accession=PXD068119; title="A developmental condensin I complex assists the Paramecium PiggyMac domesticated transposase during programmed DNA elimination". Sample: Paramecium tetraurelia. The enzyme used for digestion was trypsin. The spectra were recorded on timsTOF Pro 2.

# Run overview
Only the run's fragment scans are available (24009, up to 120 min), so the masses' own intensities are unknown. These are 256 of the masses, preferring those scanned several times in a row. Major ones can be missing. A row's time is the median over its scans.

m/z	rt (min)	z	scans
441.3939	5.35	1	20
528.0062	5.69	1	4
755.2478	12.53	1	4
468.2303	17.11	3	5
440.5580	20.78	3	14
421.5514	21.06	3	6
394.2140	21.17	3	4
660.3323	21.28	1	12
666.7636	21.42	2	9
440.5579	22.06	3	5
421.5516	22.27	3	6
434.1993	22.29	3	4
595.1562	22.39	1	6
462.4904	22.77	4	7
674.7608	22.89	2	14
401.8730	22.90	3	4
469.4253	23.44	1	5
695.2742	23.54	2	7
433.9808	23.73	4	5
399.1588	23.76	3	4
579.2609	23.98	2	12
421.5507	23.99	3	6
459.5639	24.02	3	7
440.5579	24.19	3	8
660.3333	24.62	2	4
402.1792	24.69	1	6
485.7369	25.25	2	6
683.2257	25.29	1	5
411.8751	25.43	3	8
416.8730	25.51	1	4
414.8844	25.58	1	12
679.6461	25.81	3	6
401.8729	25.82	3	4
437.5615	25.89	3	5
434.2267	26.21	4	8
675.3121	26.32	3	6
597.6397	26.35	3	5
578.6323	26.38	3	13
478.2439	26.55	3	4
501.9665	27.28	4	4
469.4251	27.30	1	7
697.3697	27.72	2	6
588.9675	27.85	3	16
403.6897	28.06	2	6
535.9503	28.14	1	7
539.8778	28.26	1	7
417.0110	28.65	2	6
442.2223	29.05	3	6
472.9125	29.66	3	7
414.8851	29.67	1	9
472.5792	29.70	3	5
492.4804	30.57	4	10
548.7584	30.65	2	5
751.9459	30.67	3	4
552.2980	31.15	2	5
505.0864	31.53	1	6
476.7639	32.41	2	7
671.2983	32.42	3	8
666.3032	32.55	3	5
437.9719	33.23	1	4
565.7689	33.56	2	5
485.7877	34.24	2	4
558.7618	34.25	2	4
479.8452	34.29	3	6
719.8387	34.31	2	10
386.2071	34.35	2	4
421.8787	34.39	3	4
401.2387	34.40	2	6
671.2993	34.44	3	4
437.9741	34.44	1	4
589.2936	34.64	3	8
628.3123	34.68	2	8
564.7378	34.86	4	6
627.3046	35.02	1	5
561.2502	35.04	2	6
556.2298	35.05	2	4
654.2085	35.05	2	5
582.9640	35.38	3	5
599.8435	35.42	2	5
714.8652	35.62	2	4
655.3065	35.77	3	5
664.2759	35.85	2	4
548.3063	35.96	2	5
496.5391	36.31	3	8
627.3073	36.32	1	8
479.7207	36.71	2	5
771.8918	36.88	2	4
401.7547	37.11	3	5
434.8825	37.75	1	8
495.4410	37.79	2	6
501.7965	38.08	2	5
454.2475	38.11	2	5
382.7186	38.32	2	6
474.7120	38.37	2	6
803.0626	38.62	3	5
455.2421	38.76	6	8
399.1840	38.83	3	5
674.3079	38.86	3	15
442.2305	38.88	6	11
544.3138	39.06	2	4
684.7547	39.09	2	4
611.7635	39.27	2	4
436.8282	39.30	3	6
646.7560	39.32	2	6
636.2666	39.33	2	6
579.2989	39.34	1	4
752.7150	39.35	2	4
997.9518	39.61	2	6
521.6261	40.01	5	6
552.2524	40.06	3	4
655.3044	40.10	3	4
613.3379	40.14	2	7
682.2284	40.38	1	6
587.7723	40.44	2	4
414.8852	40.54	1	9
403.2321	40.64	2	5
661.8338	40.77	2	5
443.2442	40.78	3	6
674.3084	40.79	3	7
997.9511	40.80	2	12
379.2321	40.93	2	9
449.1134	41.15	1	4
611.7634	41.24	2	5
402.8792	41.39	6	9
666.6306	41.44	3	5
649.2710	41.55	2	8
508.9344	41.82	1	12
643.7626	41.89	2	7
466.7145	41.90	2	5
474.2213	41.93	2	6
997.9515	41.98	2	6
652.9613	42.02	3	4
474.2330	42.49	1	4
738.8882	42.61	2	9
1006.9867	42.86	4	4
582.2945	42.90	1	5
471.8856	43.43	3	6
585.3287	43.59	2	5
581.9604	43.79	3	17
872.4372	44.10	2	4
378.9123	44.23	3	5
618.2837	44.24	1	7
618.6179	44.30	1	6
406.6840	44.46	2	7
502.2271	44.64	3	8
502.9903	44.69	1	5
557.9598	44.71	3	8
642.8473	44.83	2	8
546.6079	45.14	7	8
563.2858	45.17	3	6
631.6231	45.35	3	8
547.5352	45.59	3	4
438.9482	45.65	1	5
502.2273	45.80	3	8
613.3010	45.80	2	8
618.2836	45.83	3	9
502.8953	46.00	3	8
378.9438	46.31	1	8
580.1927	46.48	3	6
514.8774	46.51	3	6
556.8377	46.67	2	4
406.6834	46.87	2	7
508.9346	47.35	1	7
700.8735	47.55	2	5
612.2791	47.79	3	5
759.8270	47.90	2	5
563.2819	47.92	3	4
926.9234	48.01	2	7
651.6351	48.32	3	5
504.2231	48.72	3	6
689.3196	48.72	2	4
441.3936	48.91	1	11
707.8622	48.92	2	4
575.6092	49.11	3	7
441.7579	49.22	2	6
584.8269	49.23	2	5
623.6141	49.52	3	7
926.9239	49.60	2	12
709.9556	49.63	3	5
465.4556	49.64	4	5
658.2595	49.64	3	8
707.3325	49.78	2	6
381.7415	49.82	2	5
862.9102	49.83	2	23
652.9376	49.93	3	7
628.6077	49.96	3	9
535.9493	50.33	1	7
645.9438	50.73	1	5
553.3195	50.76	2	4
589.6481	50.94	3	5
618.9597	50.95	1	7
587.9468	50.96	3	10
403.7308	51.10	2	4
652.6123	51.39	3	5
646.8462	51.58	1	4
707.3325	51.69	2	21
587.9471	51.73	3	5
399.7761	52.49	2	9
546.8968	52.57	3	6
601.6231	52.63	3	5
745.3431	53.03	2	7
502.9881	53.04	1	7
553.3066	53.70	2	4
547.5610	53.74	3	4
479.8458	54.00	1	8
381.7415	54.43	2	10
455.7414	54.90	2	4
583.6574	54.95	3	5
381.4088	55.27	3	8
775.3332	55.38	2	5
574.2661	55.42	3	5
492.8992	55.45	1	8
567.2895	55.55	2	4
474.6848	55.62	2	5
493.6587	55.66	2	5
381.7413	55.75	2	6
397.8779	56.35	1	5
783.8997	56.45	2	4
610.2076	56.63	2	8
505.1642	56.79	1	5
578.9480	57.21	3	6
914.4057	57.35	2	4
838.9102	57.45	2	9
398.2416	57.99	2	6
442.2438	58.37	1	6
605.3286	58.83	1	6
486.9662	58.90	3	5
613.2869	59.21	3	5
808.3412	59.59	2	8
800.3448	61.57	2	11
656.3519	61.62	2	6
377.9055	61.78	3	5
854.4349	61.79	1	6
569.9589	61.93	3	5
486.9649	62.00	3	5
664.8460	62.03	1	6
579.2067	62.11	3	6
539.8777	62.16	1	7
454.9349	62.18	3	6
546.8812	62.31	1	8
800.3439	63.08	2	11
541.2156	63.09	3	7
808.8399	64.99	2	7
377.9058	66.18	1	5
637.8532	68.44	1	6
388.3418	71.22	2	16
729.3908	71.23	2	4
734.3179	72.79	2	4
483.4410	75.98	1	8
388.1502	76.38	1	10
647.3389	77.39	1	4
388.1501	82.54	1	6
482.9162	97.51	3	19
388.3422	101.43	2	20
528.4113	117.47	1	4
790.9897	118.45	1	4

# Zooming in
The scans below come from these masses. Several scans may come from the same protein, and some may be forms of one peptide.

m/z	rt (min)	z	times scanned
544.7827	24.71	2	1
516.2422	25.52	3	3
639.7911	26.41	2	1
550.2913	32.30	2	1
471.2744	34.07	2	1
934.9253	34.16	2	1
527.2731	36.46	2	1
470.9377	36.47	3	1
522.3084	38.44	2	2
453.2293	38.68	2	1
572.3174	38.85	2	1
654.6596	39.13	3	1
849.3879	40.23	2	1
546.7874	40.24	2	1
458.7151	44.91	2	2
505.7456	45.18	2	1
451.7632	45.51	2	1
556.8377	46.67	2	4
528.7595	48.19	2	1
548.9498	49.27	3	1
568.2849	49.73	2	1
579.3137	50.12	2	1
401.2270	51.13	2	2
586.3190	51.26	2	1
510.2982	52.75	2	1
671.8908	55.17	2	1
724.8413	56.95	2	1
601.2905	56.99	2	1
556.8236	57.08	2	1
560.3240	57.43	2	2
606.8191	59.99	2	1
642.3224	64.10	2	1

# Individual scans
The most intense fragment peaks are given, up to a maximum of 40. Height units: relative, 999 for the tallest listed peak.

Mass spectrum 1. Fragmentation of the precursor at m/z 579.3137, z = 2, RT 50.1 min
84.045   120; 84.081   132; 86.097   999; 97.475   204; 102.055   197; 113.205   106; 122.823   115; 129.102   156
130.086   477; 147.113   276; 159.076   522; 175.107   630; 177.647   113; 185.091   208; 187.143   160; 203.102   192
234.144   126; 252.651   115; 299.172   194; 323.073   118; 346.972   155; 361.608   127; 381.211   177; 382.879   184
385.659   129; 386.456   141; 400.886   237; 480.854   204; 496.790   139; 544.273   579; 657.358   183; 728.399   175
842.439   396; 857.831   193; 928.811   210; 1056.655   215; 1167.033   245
Sequences that fit:
1. TTLNAIYFSK [0.99]
Source protein: Uncharacterized mitochondrial protein ORF12 (P15613)
Matched peaks: 84.081 -> imm(K-NH3) | 86.097 -> imm(L/I) | 129.102 -> y1-H2O | 130.086 -> y1-NH3 | 147.113 -> y1 | 175.107 -> a2 | 185.091 -> b2-H2O | 203.102 -> b2 | 234.144 -> y2 | 299.172 -> LNA internal | 381.211 -> y3 | 544.273 -> y4 | 657.358 -> y5 | 728.399 -> y6 | 842.439 -> y7

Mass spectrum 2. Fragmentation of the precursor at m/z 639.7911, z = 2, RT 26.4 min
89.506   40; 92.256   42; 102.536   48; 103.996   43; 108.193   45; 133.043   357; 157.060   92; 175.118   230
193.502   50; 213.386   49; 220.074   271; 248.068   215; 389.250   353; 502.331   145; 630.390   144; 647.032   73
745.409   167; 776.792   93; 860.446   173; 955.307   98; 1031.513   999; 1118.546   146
Sequences that fit:
1. C(cam)SGNDDQITLR [0.99]
Source protein: DNA sliding clamp PCNA (GSPATT00024697001, A0E9J9)
Matched peaks: 133.043 -> a1 | 175.118 -> y1 | 220.074 -> a2 | 248.068 -> b2 | 389.250 -> y3 | 502.331 -> y4 | 630.390 -> y5 | 745.409 -> y6 | 860.446 -> y7 | 1031.513 -> y9 | 1118.546 -> y10

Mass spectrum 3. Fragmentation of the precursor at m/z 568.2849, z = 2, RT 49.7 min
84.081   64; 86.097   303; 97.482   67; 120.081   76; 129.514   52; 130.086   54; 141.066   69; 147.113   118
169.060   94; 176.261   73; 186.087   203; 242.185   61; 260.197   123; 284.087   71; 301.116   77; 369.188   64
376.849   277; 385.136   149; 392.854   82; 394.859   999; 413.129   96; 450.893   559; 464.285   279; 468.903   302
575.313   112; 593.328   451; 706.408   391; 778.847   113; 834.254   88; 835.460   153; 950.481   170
Sequences that fit:
1. ANDEIEGFIK [0.99]
Source protein: Dihydrolipoyl dehydrogenase (GSPATT00025706001, A0EDJ6)
Matched peaks: 84.081 -> imm(K-NH3) | 86.097 -> imm(L/I) | 120.081 -> imm(F) | 130.086 -> y1-NH3 | 147.113 -> y1 | 169.060 -> b2-NH3 | 186.087 -> b2 | 242.185 -> y2-H2O | 260.197 -> y2 | 284.087 -> b3-NH3 | 301.116 -> b3 | 413.129 -> b4-NH3 | 464.285 -> y4 | 575.313 -> y5-H2O | 593.328 -> y5 | 706.408 -> y6 | 835.460 -> y7 | 950.481 -> y8

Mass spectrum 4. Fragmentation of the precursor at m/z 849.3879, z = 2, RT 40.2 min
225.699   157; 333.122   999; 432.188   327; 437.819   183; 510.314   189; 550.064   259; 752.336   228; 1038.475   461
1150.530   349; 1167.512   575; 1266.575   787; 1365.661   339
Sequences that fit:
1. M(ox)GQVVEADNLGEEYK [0.90]
Source protein: 40S ribosomal protein S6 (GSPATT00010503001, A0CU37)
Matched peaks: 333.122 -> b3 | 432.188 -> b4 | 1038.475 -> y9 | 1167.512 -> y10 | 1266.575 -> y11 | 1365.661 -> y12

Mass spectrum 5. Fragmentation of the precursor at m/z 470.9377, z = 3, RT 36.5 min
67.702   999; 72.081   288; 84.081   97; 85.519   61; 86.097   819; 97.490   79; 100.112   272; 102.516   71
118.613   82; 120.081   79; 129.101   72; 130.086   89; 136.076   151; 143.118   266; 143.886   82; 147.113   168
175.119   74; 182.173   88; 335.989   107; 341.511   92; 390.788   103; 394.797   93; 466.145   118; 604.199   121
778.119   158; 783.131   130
Sequences that fit: unassigned

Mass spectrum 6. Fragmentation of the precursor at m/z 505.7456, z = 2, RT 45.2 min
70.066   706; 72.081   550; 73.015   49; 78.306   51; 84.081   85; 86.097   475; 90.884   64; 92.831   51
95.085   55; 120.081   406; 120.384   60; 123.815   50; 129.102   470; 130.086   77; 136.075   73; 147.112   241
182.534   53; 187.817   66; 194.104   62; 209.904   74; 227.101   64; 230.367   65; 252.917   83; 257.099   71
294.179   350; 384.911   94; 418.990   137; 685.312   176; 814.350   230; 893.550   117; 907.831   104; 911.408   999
Sequences that fit:
1. VPEDFEFK [0.90]
Source protein: E1 ubiquitin-activating enzyme (GSPATT00021971001, A0E0I6)
Matched peaks: 70.066 -> imm(P) | 72.081 -> imm(V) | 84.081 -> imm(K-NH3) | 120.081 -> imm(F) | 129.102 -> y1-H2O | 130.086 -> y1-NH3 | 147.112 -> y1 | 227.101 -> PE internal | 294.179 -> y2 | 685.312 -> y5 | 814.350 -> y6 | 911.408 -> y7

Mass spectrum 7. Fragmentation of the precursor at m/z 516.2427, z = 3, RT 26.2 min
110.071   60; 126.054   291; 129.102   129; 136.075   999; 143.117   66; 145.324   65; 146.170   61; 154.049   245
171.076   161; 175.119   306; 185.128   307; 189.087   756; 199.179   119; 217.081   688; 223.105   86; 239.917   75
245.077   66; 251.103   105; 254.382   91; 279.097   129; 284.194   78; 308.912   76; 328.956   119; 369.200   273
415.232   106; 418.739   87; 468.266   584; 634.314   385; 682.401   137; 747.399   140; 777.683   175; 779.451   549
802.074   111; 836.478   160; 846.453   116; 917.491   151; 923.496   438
Sequences that fit:
1. SEYDESGPTIVH(cam)R [0.90]
Source protein: Actin 1 isoform 1 (act1-1, Q867E9)
Matched peaks: 110.071 -> imm(H) | 136.075 -> imm(Y) | 175.119 -> y1 | 189.087 -> a2 | 217.081 -> b2 | 245.077 -> DE internal | 251.103 -> YD-CO internal | 279.097 -> YD internal | 369.200 -> y2 | 418.739 -> y7++ | 468.266 -> y3 | 682.401 -> y5 | 779.451 -> y6 | 836.478 -> y7 | 923.496 -> y8

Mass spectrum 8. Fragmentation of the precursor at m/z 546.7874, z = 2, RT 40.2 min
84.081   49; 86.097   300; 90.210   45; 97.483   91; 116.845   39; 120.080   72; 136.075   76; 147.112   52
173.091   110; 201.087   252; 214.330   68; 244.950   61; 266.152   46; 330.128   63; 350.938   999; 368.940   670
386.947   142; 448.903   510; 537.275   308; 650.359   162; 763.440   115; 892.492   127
Sequences that fit:
1. AEELLAQYR [0.99]
Source protein: TOG domain-containing protein (GSPATT00032141001, A0BTP2)
Matched peaks: 86.097 -> imm(L/I) | 136.075 -> imm(Y) | 173.091 -> a2 | 201.087 -> b2 | 330.128 -> b3 | 537.275 -> y4 | 650.359 -> y5 | 763.440 -> y6 | 892.492 -> y7

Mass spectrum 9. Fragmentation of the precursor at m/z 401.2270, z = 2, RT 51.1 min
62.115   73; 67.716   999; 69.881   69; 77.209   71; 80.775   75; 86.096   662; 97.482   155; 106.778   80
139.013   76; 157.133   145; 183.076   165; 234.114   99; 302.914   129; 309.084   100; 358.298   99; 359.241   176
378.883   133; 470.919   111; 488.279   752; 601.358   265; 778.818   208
Sequences that fit:
1. (ac)-SALEIAR [0.75]
Source protein: Acyl-coenzyme A oxidase (GSPATT00008491001, A0CMJ5), if the peptide is right
Matched peaks: 86.096 -> imm(L/I) | 183.076 -> b2-H2O | 359.241 -> y3 | 488.279 -> y4 | 601.358 -> y5

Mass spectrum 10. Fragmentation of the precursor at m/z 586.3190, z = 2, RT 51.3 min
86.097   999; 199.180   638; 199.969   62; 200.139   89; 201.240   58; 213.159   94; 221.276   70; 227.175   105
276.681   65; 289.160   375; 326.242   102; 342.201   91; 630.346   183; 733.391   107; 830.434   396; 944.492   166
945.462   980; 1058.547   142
Sequences that fit:
1. IIDAEILDNR [0.90]
Source protein: Major vault protein (GSPATT00028751001, A0BGP9)
Matched peaks: 86.097 -> imm(L/I) | 199.180 -> a2 | 227.175 -> b2 | 289.160 -> y2 | 342.201 -> b3 | 630.346 -> y5 | 830.434 -> y7 | 945.462 -> y8 | 1058.547 -> y9

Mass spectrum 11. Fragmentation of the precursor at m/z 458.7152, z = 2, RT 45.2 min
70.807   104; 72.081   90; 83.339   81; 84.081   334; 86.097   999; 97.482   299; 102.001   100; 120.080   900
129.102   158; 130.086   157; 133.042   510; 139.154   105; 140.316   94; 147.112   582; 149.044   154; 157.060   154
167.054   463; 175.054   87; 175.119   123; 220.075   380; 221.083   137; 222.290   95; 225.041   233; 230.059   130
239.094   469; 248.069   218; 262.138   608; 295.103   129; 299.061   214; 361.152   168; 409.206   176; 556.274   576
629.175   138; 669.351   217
Sequences that fit:
1. C(cam)SIFFDK [0.99]
Source protein: 40S ribosomal protein S6 (GSPATT00010503001, A0CU37)
Matched peaks: 84.081 -> imm(K-NH3) | 86.097 -> imm(L/I) | 120.080 -> imm(F) | 129.102 -> y1-H2O | 130.086 -> y1-NH3 | 133.042 -> a1 | 147.112 -> y1 | 220.075 -> a2 | 230.059 -> b2-H2O | 248.069 -> b2 | 262.138 -> y2 | 361.152 -> b3 | 409.206 -> y3 | 556.274 -> y4 | 669.351 -> y5

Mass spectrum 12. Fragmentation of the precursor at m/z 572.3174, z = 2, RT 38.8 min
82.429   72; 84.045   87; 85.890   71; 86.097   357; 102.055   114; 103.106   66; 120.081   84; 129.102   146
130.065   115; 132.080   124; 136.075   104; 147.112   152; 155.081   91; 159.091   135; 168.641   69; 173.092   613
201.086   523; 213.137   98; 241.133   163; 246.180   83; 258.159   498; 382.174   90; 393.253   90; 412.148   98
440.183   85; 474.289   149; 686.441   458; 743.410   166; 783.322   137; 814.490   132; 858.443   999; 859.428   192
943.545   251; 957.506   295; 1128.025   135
Sequences that fit:
1. AEEQIVEVVK [0.99]
Source protein: a variant or close relative of Major vault protein (GSPATT00021177001, A0DWW7)
Matched peaks: 84.045 -> imm(E-H2O) | 86.097 -> imm(L/I) | 102.055 -> imm(E) | 129.102 -> y1-H2O | 147.112 -> y1 | 173.092 -> a2 | 201.086 -> b2 | 246.180 -> y2 | 474.289 -> y4 | 686.441 -> y6 | 814.490 -> y7 | 943.545 -> y8

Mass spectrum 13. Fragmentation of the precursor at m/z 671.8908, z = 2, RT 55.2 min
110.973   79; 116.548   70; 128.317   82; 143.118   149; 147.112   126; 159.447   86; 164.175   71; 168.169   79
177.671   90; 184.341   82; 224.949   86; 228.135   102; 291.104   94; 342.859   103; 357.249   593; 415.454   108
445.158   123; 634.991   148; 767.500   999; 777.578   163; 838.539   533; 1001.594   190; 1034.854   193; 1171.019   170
Sequences that fit:
1. VAGNYAPTVLPLK [0.99]
Source protein: a variant or close relative of Branched-chain-amino-acid aminotransferase (GSPATT00018967001, A0DP04)
Matched peaks: 143.118 -> a2 | 147.112 -> y1 | 228.135 -> b3 | 357.249 -> y3 | 767.500 -> y7 | 838.539 -> y8 | 1001.594 -> y9

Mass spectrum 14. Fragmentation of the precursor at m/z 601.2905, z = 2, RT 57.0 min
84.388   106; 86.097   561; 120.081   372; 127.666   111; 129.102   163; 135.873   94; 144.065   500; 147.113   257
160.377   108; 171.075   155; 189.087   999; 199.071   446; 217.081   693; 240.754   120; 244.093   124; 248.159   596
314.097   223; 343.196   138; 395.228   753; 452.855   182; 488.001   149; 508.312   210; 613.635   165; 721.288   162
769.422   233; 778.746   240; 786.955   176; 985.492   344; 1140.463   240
Sequences that fit:
1. DTDTNFIFTK [0.99]
Source protein: THIF-type NAD/FAD binding fold domain-containing protein (GSPATT00017092001, A0DI54)
Matched peaks: 86.097 -> imm(L/I) | 120.081 -> imm(F) | 129.102 -> y1-H2O | 147.113 -> y1 | 189.087 -> a2 | 199.071 -> b2-H2O | 217.081 -> b2 | 248.159 -> y2 | 314.097 -> b3-H2O | 395.228 -> y3 | 508.312 -> y4 | 769.422 -> y6 | 985.492 -> y8

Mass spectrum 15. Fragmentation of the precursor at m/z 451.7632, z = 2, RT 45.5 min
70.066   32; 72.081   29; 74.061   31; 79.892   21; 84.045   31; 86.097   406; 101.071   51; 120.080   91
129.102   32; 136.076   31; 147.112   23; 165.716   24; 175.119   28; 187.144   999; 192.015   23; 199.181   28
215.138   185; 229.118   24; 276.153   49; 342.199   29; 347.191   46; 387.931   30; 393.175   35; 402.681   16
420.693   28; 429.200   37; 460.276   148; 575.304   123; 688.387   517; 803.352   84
Sequences that fit:
1. TLIDLAEK [0.99]
Source protein: dihydrolipoyllysine-residue succinyltransferase (GSPATT00019551001, A0DS30)
Matched peaks: 74.061 -> a1 | 84.045 -> imm(E-H2O) | 86.097 -> imm(L/I) | 129.102 -> y1-H2O | 147.112 -> y1 | 187.144 -> a2 | 215.138 -> b2 | 229.118 -> ID internal | 276.153 -> y2 | 342.199 -> LID internal | 347.191 -> y3 | 429.200 -> DLAE internal | 460.276 -> y4 | 575.304 -> y5 | 688.387 -> y6

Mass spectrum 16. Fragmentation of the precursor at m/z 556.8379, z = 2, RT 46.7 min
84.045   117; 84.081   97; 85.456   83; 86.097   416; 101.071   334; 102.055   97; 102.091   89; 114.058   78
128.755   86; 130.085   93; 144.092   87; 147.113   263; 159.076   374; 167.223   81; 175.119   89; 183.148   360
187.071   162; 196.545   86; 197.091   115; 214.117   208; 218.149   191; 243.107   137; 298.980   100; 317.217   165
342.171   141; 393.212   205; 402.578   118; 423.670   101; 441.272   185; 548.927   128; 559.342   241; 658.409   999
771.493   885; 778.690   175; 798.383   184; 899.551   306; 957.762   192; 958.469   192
Sequences that fit:
1. VNQIVEIVAK [0.99]
Source protein: Aconitate hydratase (GSPATT00010809001, A0CV24)
Matched peaks: 84.045 -> imm(E-H2O) | 84.081 -> imm(K-NH3) | 86.097 -> imm(L/I) | 101.071 -> imm(Q) | 102.055 -> imm(E) | 130.085 -> y1-NH3 | 147.113 -> y1 | 197.091 -> b2-NH3 | 214.117 -> b2 | 218.149 -> y2 | 243.107 -> NQ internal | 317.217 -> y3 | 342.171 -> b3 | 441.272 -> y8-H2O++ | 559.342 -> y5 | 658.409 -> y6 | 771.493 -> y7 | 899.551 -> y8

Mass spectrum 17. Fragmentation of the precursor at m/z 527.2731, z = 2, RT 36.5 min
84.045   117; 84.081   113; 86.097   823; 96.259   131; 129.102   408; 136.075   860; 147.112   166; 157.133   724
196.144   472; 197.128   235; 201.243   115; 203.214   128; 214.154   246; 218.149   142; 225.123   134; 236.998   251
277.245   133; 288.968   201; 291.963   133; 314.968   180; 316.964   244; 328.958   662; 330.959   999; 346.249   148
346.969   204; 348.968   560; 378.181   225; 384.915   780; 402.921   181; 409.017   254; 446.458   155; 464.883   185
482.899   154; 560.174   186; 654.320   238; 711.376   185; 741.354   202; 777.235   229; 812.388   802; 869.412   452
Sequences that fit:
1. QLASYLC(cam)AK [0.95]
Source protein: Uncharacterized protein (GSPATT00038321001, A0CHF2)
Matched peaks: 84.045 -> imm(Q-NH3) | 84.081 -> imm(K-NH3) | 86.097 -> imm(L/I) | 129.102 -> y1-H2O | 136.075 -> imm(Y) | 147.112 -> y1 | 214.154 -> a2 | 218.149 -> y2 | 225.123 -> b2-NH3 | 378.181 -> y3 | 654.320 -> y5 | 741.354 -> y6 | 812.388 -> y7

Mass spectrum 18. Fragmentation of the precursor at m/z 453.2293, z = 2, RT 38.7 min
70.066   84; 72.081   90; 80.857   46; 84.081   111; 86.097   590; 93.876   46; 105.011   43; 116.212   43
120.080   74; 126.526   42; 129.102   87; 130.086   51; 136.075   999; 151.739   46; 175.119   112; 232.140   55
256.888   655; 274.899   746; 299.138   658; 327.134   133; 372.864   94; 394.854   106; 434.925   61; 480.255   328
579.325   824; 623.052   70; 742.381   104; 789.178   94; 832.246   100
Sequences that fit:
1. YYVFTGR [0.99]
Source protein: LamG-like jellyroll fold domain-containing protein (GSPATT00006906001, A0C9Y2)
Matched peaks: 72.081 -> imm(V) | 120.080 -> imm(F) | 136.075 -> imm(Y) | 175.119 -> y1 | 232.140 -> y2 | 299.138 -> a2 | 327.134 -> b2 | 480.255 -> y4 | 579.325 -> y5 | 742.381 -> y6

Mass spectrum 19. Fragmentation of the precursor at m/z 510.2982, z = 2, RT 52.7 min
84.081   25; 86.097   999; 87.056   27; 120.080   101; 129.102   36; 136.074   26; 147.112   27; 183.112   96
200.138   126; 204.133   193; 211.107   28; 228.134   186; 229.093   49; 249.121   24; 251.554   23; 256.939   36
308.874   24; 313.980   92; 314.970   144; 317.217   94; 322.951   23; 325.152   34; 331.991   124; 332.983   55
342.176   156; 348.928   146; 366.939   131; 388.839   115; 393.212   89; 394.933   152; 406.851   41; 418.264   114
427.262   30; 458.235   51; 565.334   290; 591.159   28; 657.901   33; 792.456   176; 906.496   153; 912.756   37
Sequences that fit:
1. INNIFTIGK [0.99]
Source protein: Uncharacterized protein (GSPATT00017030001, A0DHZ2)
Matched peaks: 84.081 -> imm(K-NH3) | 86.097 -> imm(L/I) | 87.056 -> imm(N) | 120.080 -> imm(F) | 129.102 -> y1-H2O | 147.112 -> y1 | 200.138 -> a2 | 204.133 -> y2 | 211.107 -> b2-NH3 | 228.134 -> b2 | 229.093 -> NN internal | 249.121 -> FT internal | 317.217 -> y3 | 325.152 -> b3-NH3 | 342.176 -> b3 | 418.264 -> y4 | 565.334 -> y5 | 792.456 -> y7 | 906.496 -> y8

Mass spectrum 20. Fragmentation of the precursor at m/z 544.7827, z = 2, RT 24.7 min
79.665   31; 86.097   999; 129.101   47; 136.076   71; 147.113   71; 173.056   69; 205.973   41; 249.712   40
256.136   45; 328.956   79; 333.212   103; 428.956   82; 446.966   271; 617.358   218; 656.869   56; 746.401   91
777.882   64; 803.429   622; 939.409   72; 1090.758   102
Sequences that fit:
1. GDIGEGQVSVK [0.99]
Source protein: DNA sliding clamp PCNA (GSPATT00024697001, A0E9J9)
Matched peaks: 86.097 -> imm(L/I) | 129.101 -> y1-H2O | 147.113 -> y1 | 173.056 -> b2 | 333.212 -> y3 | 617.358 -> y6 | 746.401 -> y7 | 803.429 -> y8

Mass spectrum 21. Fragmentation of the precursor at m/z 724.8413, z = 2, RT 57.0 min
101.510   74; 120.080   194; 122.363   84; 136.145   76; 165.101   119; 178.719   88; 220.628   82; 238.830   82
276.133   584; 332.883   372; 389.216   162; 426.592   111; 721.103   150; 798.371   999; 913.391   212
Sequences that fit:
1. FQIFDPNGEEPR [0.90]
Source protein: E1 ubiquitin-activating enzyme (GSPATT00021971001, A0E0I6)
Matched peaks: 120.080 -> imm(F) | 276.133 -> b2 | 389.216 -> b3 | 798.371 -> y7 | 913.391 -> y8

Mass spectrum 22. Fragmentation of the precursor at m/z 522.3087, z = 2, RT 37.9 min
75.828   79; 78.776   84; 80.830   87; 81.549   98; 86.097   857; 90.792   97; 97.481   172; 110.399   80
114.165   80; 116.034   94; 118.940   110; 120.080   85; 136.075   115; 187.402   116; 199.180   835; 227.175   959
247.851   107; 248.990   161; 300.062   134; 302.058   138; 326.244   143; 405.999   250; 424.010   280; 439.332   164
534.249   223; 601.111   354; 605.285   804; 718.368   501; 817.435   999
Sequences that fit:
1. LLVLAGQSDK [0.90]
Source protein: Uncharacterized protein (GSPATT00038321001, A0CHF2)
Matched peaks: 86.097 -> imm(L/I) | 199.180 -> a2 | 227.175 -> b2 | 326.244 -> b3 | 439.332 -> b4 | 534.249 -> y5 | 605.285 -> y6 | 718.368 -> y7 | 817.435 -> y8

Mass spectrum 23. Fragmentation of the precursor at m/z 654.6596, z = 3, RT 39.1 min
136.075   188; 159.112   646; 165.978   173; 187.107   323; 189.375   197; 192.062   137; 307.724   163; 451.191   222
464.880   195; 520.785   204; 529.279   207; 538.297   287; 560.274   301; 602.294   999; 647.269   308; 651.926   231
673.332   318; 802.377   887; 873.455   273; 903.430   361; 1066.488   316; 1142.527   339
Sequences that fit:
1. VSPEDHPALLTEAPM(ox)NPK [0.90]
Source protein: a variant or close relative of Actin 1 isoform 1 (act1-1, Q867E9)
Matched peaks: 159.112 -> a2 | 187.107 -> b2 | 538.297 -> y5-CH4SO | 560.274 -> y15+++ | 602.294 -> y5 | 673.332 -> y6 | 802.377 -> y7 | 903.430 -> y8

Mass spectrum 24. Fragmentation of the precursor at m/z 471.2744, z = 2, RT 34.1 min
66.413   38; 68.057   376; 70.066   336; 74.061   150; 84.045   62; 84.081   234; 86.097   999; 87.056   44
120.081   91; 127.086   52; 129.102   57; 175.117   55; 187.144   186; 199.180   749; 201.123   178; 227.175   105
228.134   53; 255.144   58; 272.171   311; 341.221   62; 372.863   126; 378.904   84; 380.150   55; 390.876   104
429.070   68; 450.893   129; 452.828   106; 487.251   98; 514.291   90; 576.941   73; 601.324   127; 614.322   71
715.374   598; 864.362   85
Sequences that fit:
1. LLNSIEPR [0.98]
Source protein: Calponin-homology (CH) domain-containing protein (GSPATT00019178001, A0DPM9)
Matched peaks: 70.066 -> imm(P) | 84.045 -> imm(E-H2O) | 86.097 -> imm(L/I) | 87.056 -> imm(N) | 175.117 -> y1 | 199.180 -> a2 | 201.123 -> SI internal | 227.175 -> b2 | 228.134 -> LN internal | 255.144 -> y2-NH3 | 272.171 -> y2 | 341.221 -> b3 | 514.291 -> y4 | 601.324 -> y5 | 715.374 -> y6

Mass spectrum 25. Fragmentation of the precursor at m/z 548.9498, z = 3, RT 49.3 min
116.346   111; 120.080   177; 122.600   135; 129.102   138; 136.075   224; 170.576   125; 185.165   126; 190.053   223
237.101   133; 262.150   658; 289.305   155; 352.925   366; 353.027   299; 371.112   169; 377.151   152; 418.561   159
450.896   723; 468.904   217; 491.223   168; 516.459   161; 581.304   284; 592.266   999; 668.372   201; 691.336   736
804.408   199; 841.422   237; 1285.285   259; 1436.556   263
Sequences that fit:
1. VGPNNVPYIVTNDSR [0.90]
Source protein: Uncharacterized protein (GSPATT00017030001, A0DHZ2)
Matched peaks: 129.102 -> a2 | 136.075 -> imm(Y) | 262.150 -> y2 | 491.223 -> y4 | 581.304 -> b6 | 592.266 -> y5 | 691.336 -> y6 | 804.408 -> y7 | 841.422 -> b8

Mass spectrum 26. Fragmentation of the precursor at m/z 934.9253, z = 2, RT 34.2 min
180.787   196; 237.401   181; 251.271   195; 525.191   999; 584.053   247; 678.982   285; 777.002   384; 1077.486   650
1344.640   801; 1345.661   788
Sequences that fit:
1. (ac)-SEEHPAVVIDNGSGQC(cam)K [0.60]
Source protein: Actin 1 isoform 1 (act1-1, Q867E9), if the peptide is right
Matched peaks: 525.191 -> b4 | 1077.486 -> y10 | 1344.640 -> y13

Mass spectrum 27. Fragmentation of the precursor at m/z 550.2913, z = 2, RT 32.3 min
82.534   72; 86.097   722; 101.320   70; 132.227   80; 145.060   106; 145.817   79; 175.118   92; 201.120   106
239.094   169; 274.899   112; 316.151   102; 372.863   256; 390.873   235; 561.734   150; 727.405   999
Sequences that fit:
1. GSLDPQVVER [0.90]
Source protein: Uncharacterized protein (GSPATT00034480001, A0C2I5)
Matched peaks: 86.097 -> imm(L/I) | 145.060 -> b2 | 175.118 -> y1 | 316.151 -> SLD internal | 727.405 -> y6

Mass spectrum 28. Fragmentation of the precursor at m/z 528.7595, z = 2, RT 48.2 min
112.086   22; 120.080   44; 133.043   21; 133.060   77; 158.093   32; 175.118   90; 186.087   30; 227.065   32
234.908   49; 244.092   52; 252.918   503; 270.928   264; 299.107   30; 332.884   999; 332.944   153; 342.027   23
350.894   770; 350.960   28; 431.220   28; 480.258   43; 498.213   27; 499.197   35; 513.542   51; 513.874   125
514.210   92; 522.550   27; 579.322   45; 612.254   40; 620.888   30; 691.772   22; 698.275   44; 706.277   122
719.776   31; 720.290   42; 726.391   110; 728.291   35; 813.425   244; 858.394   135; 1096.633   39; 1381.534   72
Sequences that fit:
1. DQSFVFASR [0.90]
Source protein: AB hydrolase-1 domain-containing protein (GSPATT00001923001, A0D765)
Matched peaks: 112.086 -> imm(R-NH3) | 120.080 -> imm(F) | 158.093 -> y1-NH3 | 175.118 -> y1 | 227.065 -> b2-NH3 | 244.092 -> b2 | 480.258 -> y4 | 579.322 -> y5 | 726.391 -> y6 | 813.425 -> y7

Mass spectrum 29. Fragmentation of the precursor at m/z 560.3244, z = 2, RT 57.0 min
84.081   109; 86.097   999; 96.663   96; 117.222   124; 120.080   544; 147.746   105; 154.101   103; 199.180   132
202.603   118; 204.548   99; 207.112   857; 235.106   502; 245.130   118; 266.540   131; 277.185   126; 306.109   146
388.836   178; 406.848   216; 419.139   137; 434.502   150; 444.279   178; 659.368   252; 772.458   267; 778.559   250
Sequences that fit:
1. SFIINTPSLK [0.90]
Source protein: Acyl-coenzyme A oxidase (GSPATT00008491001, A0CMJ5)
Matched peaks: 84.081 -> imm(K-NH3) | 86.097 -> imm(L/I) | 120.080 -> imm(F) | 207.112 -> a2 | 235.106 -> b2 | 444.279 -> y4 | 659.368 -> y6 | 772.458 -> y7

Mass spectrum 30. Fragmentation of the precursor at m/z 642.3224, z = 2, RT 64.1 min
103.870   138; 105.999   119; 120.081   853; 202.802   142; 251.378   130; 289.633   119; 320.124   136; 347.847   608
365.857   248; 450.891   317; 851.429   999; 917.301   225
Sequences that fit:
1. GDFLTSNNFLR [0.60]
Source protein: Uncharacterized mitochondrial protein ORF12 (P15613), if the peptide is right
Matched peaks: 120.081 -> imm(F) | 320.124 -> b3 | 851.429 -> y7

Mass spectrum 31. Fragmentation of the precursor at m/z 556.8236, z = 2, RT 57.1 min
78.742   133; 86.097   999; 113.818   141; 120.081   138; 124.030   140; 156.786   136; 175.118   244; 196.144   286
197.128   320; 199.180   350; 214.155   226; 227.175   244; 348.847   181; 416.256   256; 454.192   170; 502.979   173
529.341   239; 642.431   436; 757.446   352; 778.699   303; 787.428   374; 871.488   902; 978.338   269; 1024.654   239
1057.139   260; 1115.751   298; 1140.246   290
Sequences that fit:
1. QINDLLQIR [0.99]
Source protein: Rieske domain-containing protein (GSPATT00006516001, A0C5F0)
Matched peaks: 86.097 -> imm(L/I) | 175.118 -> y1 | 199.180 -> LL-CO internal | 214.155 -> a2 | 227.175 -> LL internal | 416.256 -> y3 | 454.192 -> b4-NH3 | 529.341 -> y4 | 642.431 -> y5 | 757.446 -> y6 | 871.488 -> y7

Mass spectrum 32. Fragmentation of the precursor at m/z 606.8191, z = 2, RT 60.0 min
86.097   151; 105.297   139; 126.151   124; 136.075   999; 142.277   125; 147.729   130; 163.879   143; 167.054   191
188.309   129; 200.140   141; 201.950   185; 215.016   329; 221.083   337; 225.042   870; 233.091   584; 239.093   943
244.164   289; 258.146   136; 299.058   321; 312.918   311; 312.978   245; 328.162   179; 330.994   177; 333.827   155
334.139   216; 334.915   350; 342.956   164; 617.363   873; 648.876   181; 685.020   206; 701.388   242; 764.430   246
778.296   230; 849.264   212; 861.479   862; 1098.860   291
Sequences that fit:
1. YSTPFPLYPK [0.90]
Source protein: a variant or close relative of Major vault protein (GSPATT00028751001, A0BGP9)
Matched peaks: 86.097 -> imm(L/I) | 136.075 -> imm(Y) | 233.091 -> b2-H2O | 244.164 -> y2 | 334.139 -> b3-H2O | 617.363 -> y5 | 764.430 -> y6 | 861.479 -> y7

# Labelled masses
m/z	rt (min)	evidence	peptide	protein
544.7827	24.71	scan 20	GDIGEGQVSVK	DNA sliding clamp PCNA (A0E9J9)
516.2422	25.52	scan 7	SEYDESGPTIVH(cam)R	act1-1
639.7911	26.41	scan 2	C(cam)SGNDDQITLR	DNA sliding clamp PCNA (A0E9J9)
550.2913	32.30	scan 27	GSLDPQVVER	Uncharacterized protein (A0C2I5)
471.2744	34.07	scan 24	LLNSIEPR	Calponin-homology (CH) domain-containing protein (A0DPM9)
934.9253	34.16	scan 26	(ac)-SEEHPAVVIDNGSGQC(cam)K (uncertain)	act1-1, if the peptide is right
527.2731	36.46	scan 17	QLASYLC(cam)AK	Uncharacterized protein (A0CHF2)
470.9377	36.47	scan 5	no label	-
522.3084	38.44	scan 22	LLVLAGQSDK	Uncharacterized protein (A0CHF2)
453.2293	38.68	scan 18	YYVFTGR	LamG-like jellyroll fold domain-containing protein (A0C9Y2)
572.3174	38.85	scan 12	AEEQIVEVVK	a variant or close relative of Major vault protein (A0DWW7)
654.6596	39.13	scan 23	VSPEDHPALLTEAPM(ox)NPK	a variant or close relative of act1-1
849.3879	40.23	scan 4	M(ox)GQVVEADNLGEEYK	40S ribosomal protein S6 (A0CU37)
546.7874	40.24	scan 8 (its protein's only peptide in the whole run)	AEELLAQYR	TOG domain-containing protein (A0BTP2) (rests on one peptide)
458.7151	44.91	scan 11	C(cam)SIFFDK	40S ribosomal protein S6 (A0CU37)
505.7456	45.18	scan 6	VPEDFEFK	E1 ubiquitin-activating enzyme (A0E0I6)
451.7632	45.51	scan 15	TLIDLAEK	dihydrolipoyllysine-residue succinyltransferase (A0DS30)
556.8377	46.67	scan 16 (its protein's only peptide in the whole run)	VNQIVEIVAK	Aconitate hydratase (A0CV24) (rests on one peptide)
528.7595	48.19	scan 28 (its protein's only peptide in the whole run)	DQSFVFASR	AB hydrolase-1 domain-containing protein (A0D765) (rests on one peptide)
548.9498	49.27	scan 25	VGPNNVPYIVTNDSR	Uncharacterized protein (A0DHZ2)
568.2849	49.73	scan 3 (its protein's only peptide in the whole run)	ANDEIEGFIK	Dihydrolipoyl dehydrogenase (A0EDJ6) (rests on one peptide)
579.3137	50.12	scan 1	TTLNAIYFSK	Uncharacterized mitochondrial protein ORF12 (P15613)
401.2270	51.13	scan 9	(ac)-SALEIAR (uncertain)	Acyl-coenzyme A oxidase (A0CMJ5), if the peptide is right
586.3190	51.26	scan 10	IIDAEILDNR	Major vault protein (A0BGP9)
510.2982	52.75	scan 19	INNIFTIGK	Uncharacterized protein (A0DHZ2)
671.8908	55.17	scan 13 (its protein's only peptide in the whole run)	VAGNYAPTVLPLK	a variant or close relative of Branched-chain-amino-acid aminotransferase (A0DP04) (rests on one peptide)
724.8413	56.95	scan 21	FQIFDPNGEEPR	E1 ubiquitin-activating enzyme (A0E0I6)
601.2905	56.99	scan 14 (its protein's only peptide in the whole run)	DTDTNFIFTK	THIF-type NAD/FAD binding fold domain-containing protein (A0DI54) (rests on one peptide)
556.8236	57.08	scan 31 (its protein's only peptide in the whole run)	QINDLLQIR	Rieske domain-containing protein (A0C5F0) (rests on one peptide)
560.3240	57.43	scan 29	SFIINTPSLK	Acyl-coenzyme A oxidase (A0CMJ5)
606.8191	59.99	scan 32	YSTPFPLYPK	a variant or close relative of Major vault protein (A0BGP9)
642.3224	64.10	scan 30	GDFLTSNNFLR (uncertain)	Uncharacterized mitochondrial protein ORF12 (P15613), if the peptide is right

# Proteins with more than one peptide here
- Scans 2 and 20: 2 peptides of DNA sliding clamp PCNA (GSPATT00024697001, A0E9J9). These scans cover residues 81-91 and 172-182 of its 259 residues.
- Scans 4 and 11: 2 peptides of 40S ribosomal protein S6 (GSPATT00010503001, A0CU37). These scans cover residues 24-30 and 32-46 of its 315 residues.
- Scans 6 and 21: 2 peptides of E1 ubiquitin-activating enzyme (GSPATT00021971001, A0E0I6). These scans cover residues 166-177 and 256-263 of its 1032 residues.
- Scans 7 and 23: 2 peptides of Actin 1 isoform 1 (act1-1, Q867E9) or of its close relatives. Scan 26 may belong here too.
- Scans 10 and 32: 2 peptides of Major vault protein (GSPATT00028751001, A0BGP9) or of its close relatives.
- Scans 17 and 22: 2 peptides of Uncharacterized protein (GSPATT00038321001, A0CHF2). These scans cover residues 53-61 and 482-491 of its 943 residues.
- Scans 19 and 25: 2 peptides of Uncharacterized protein (GSPATT00017030001, A0DHZ2). These scans cover residues 683-697 and 774-782 of its 816 residues.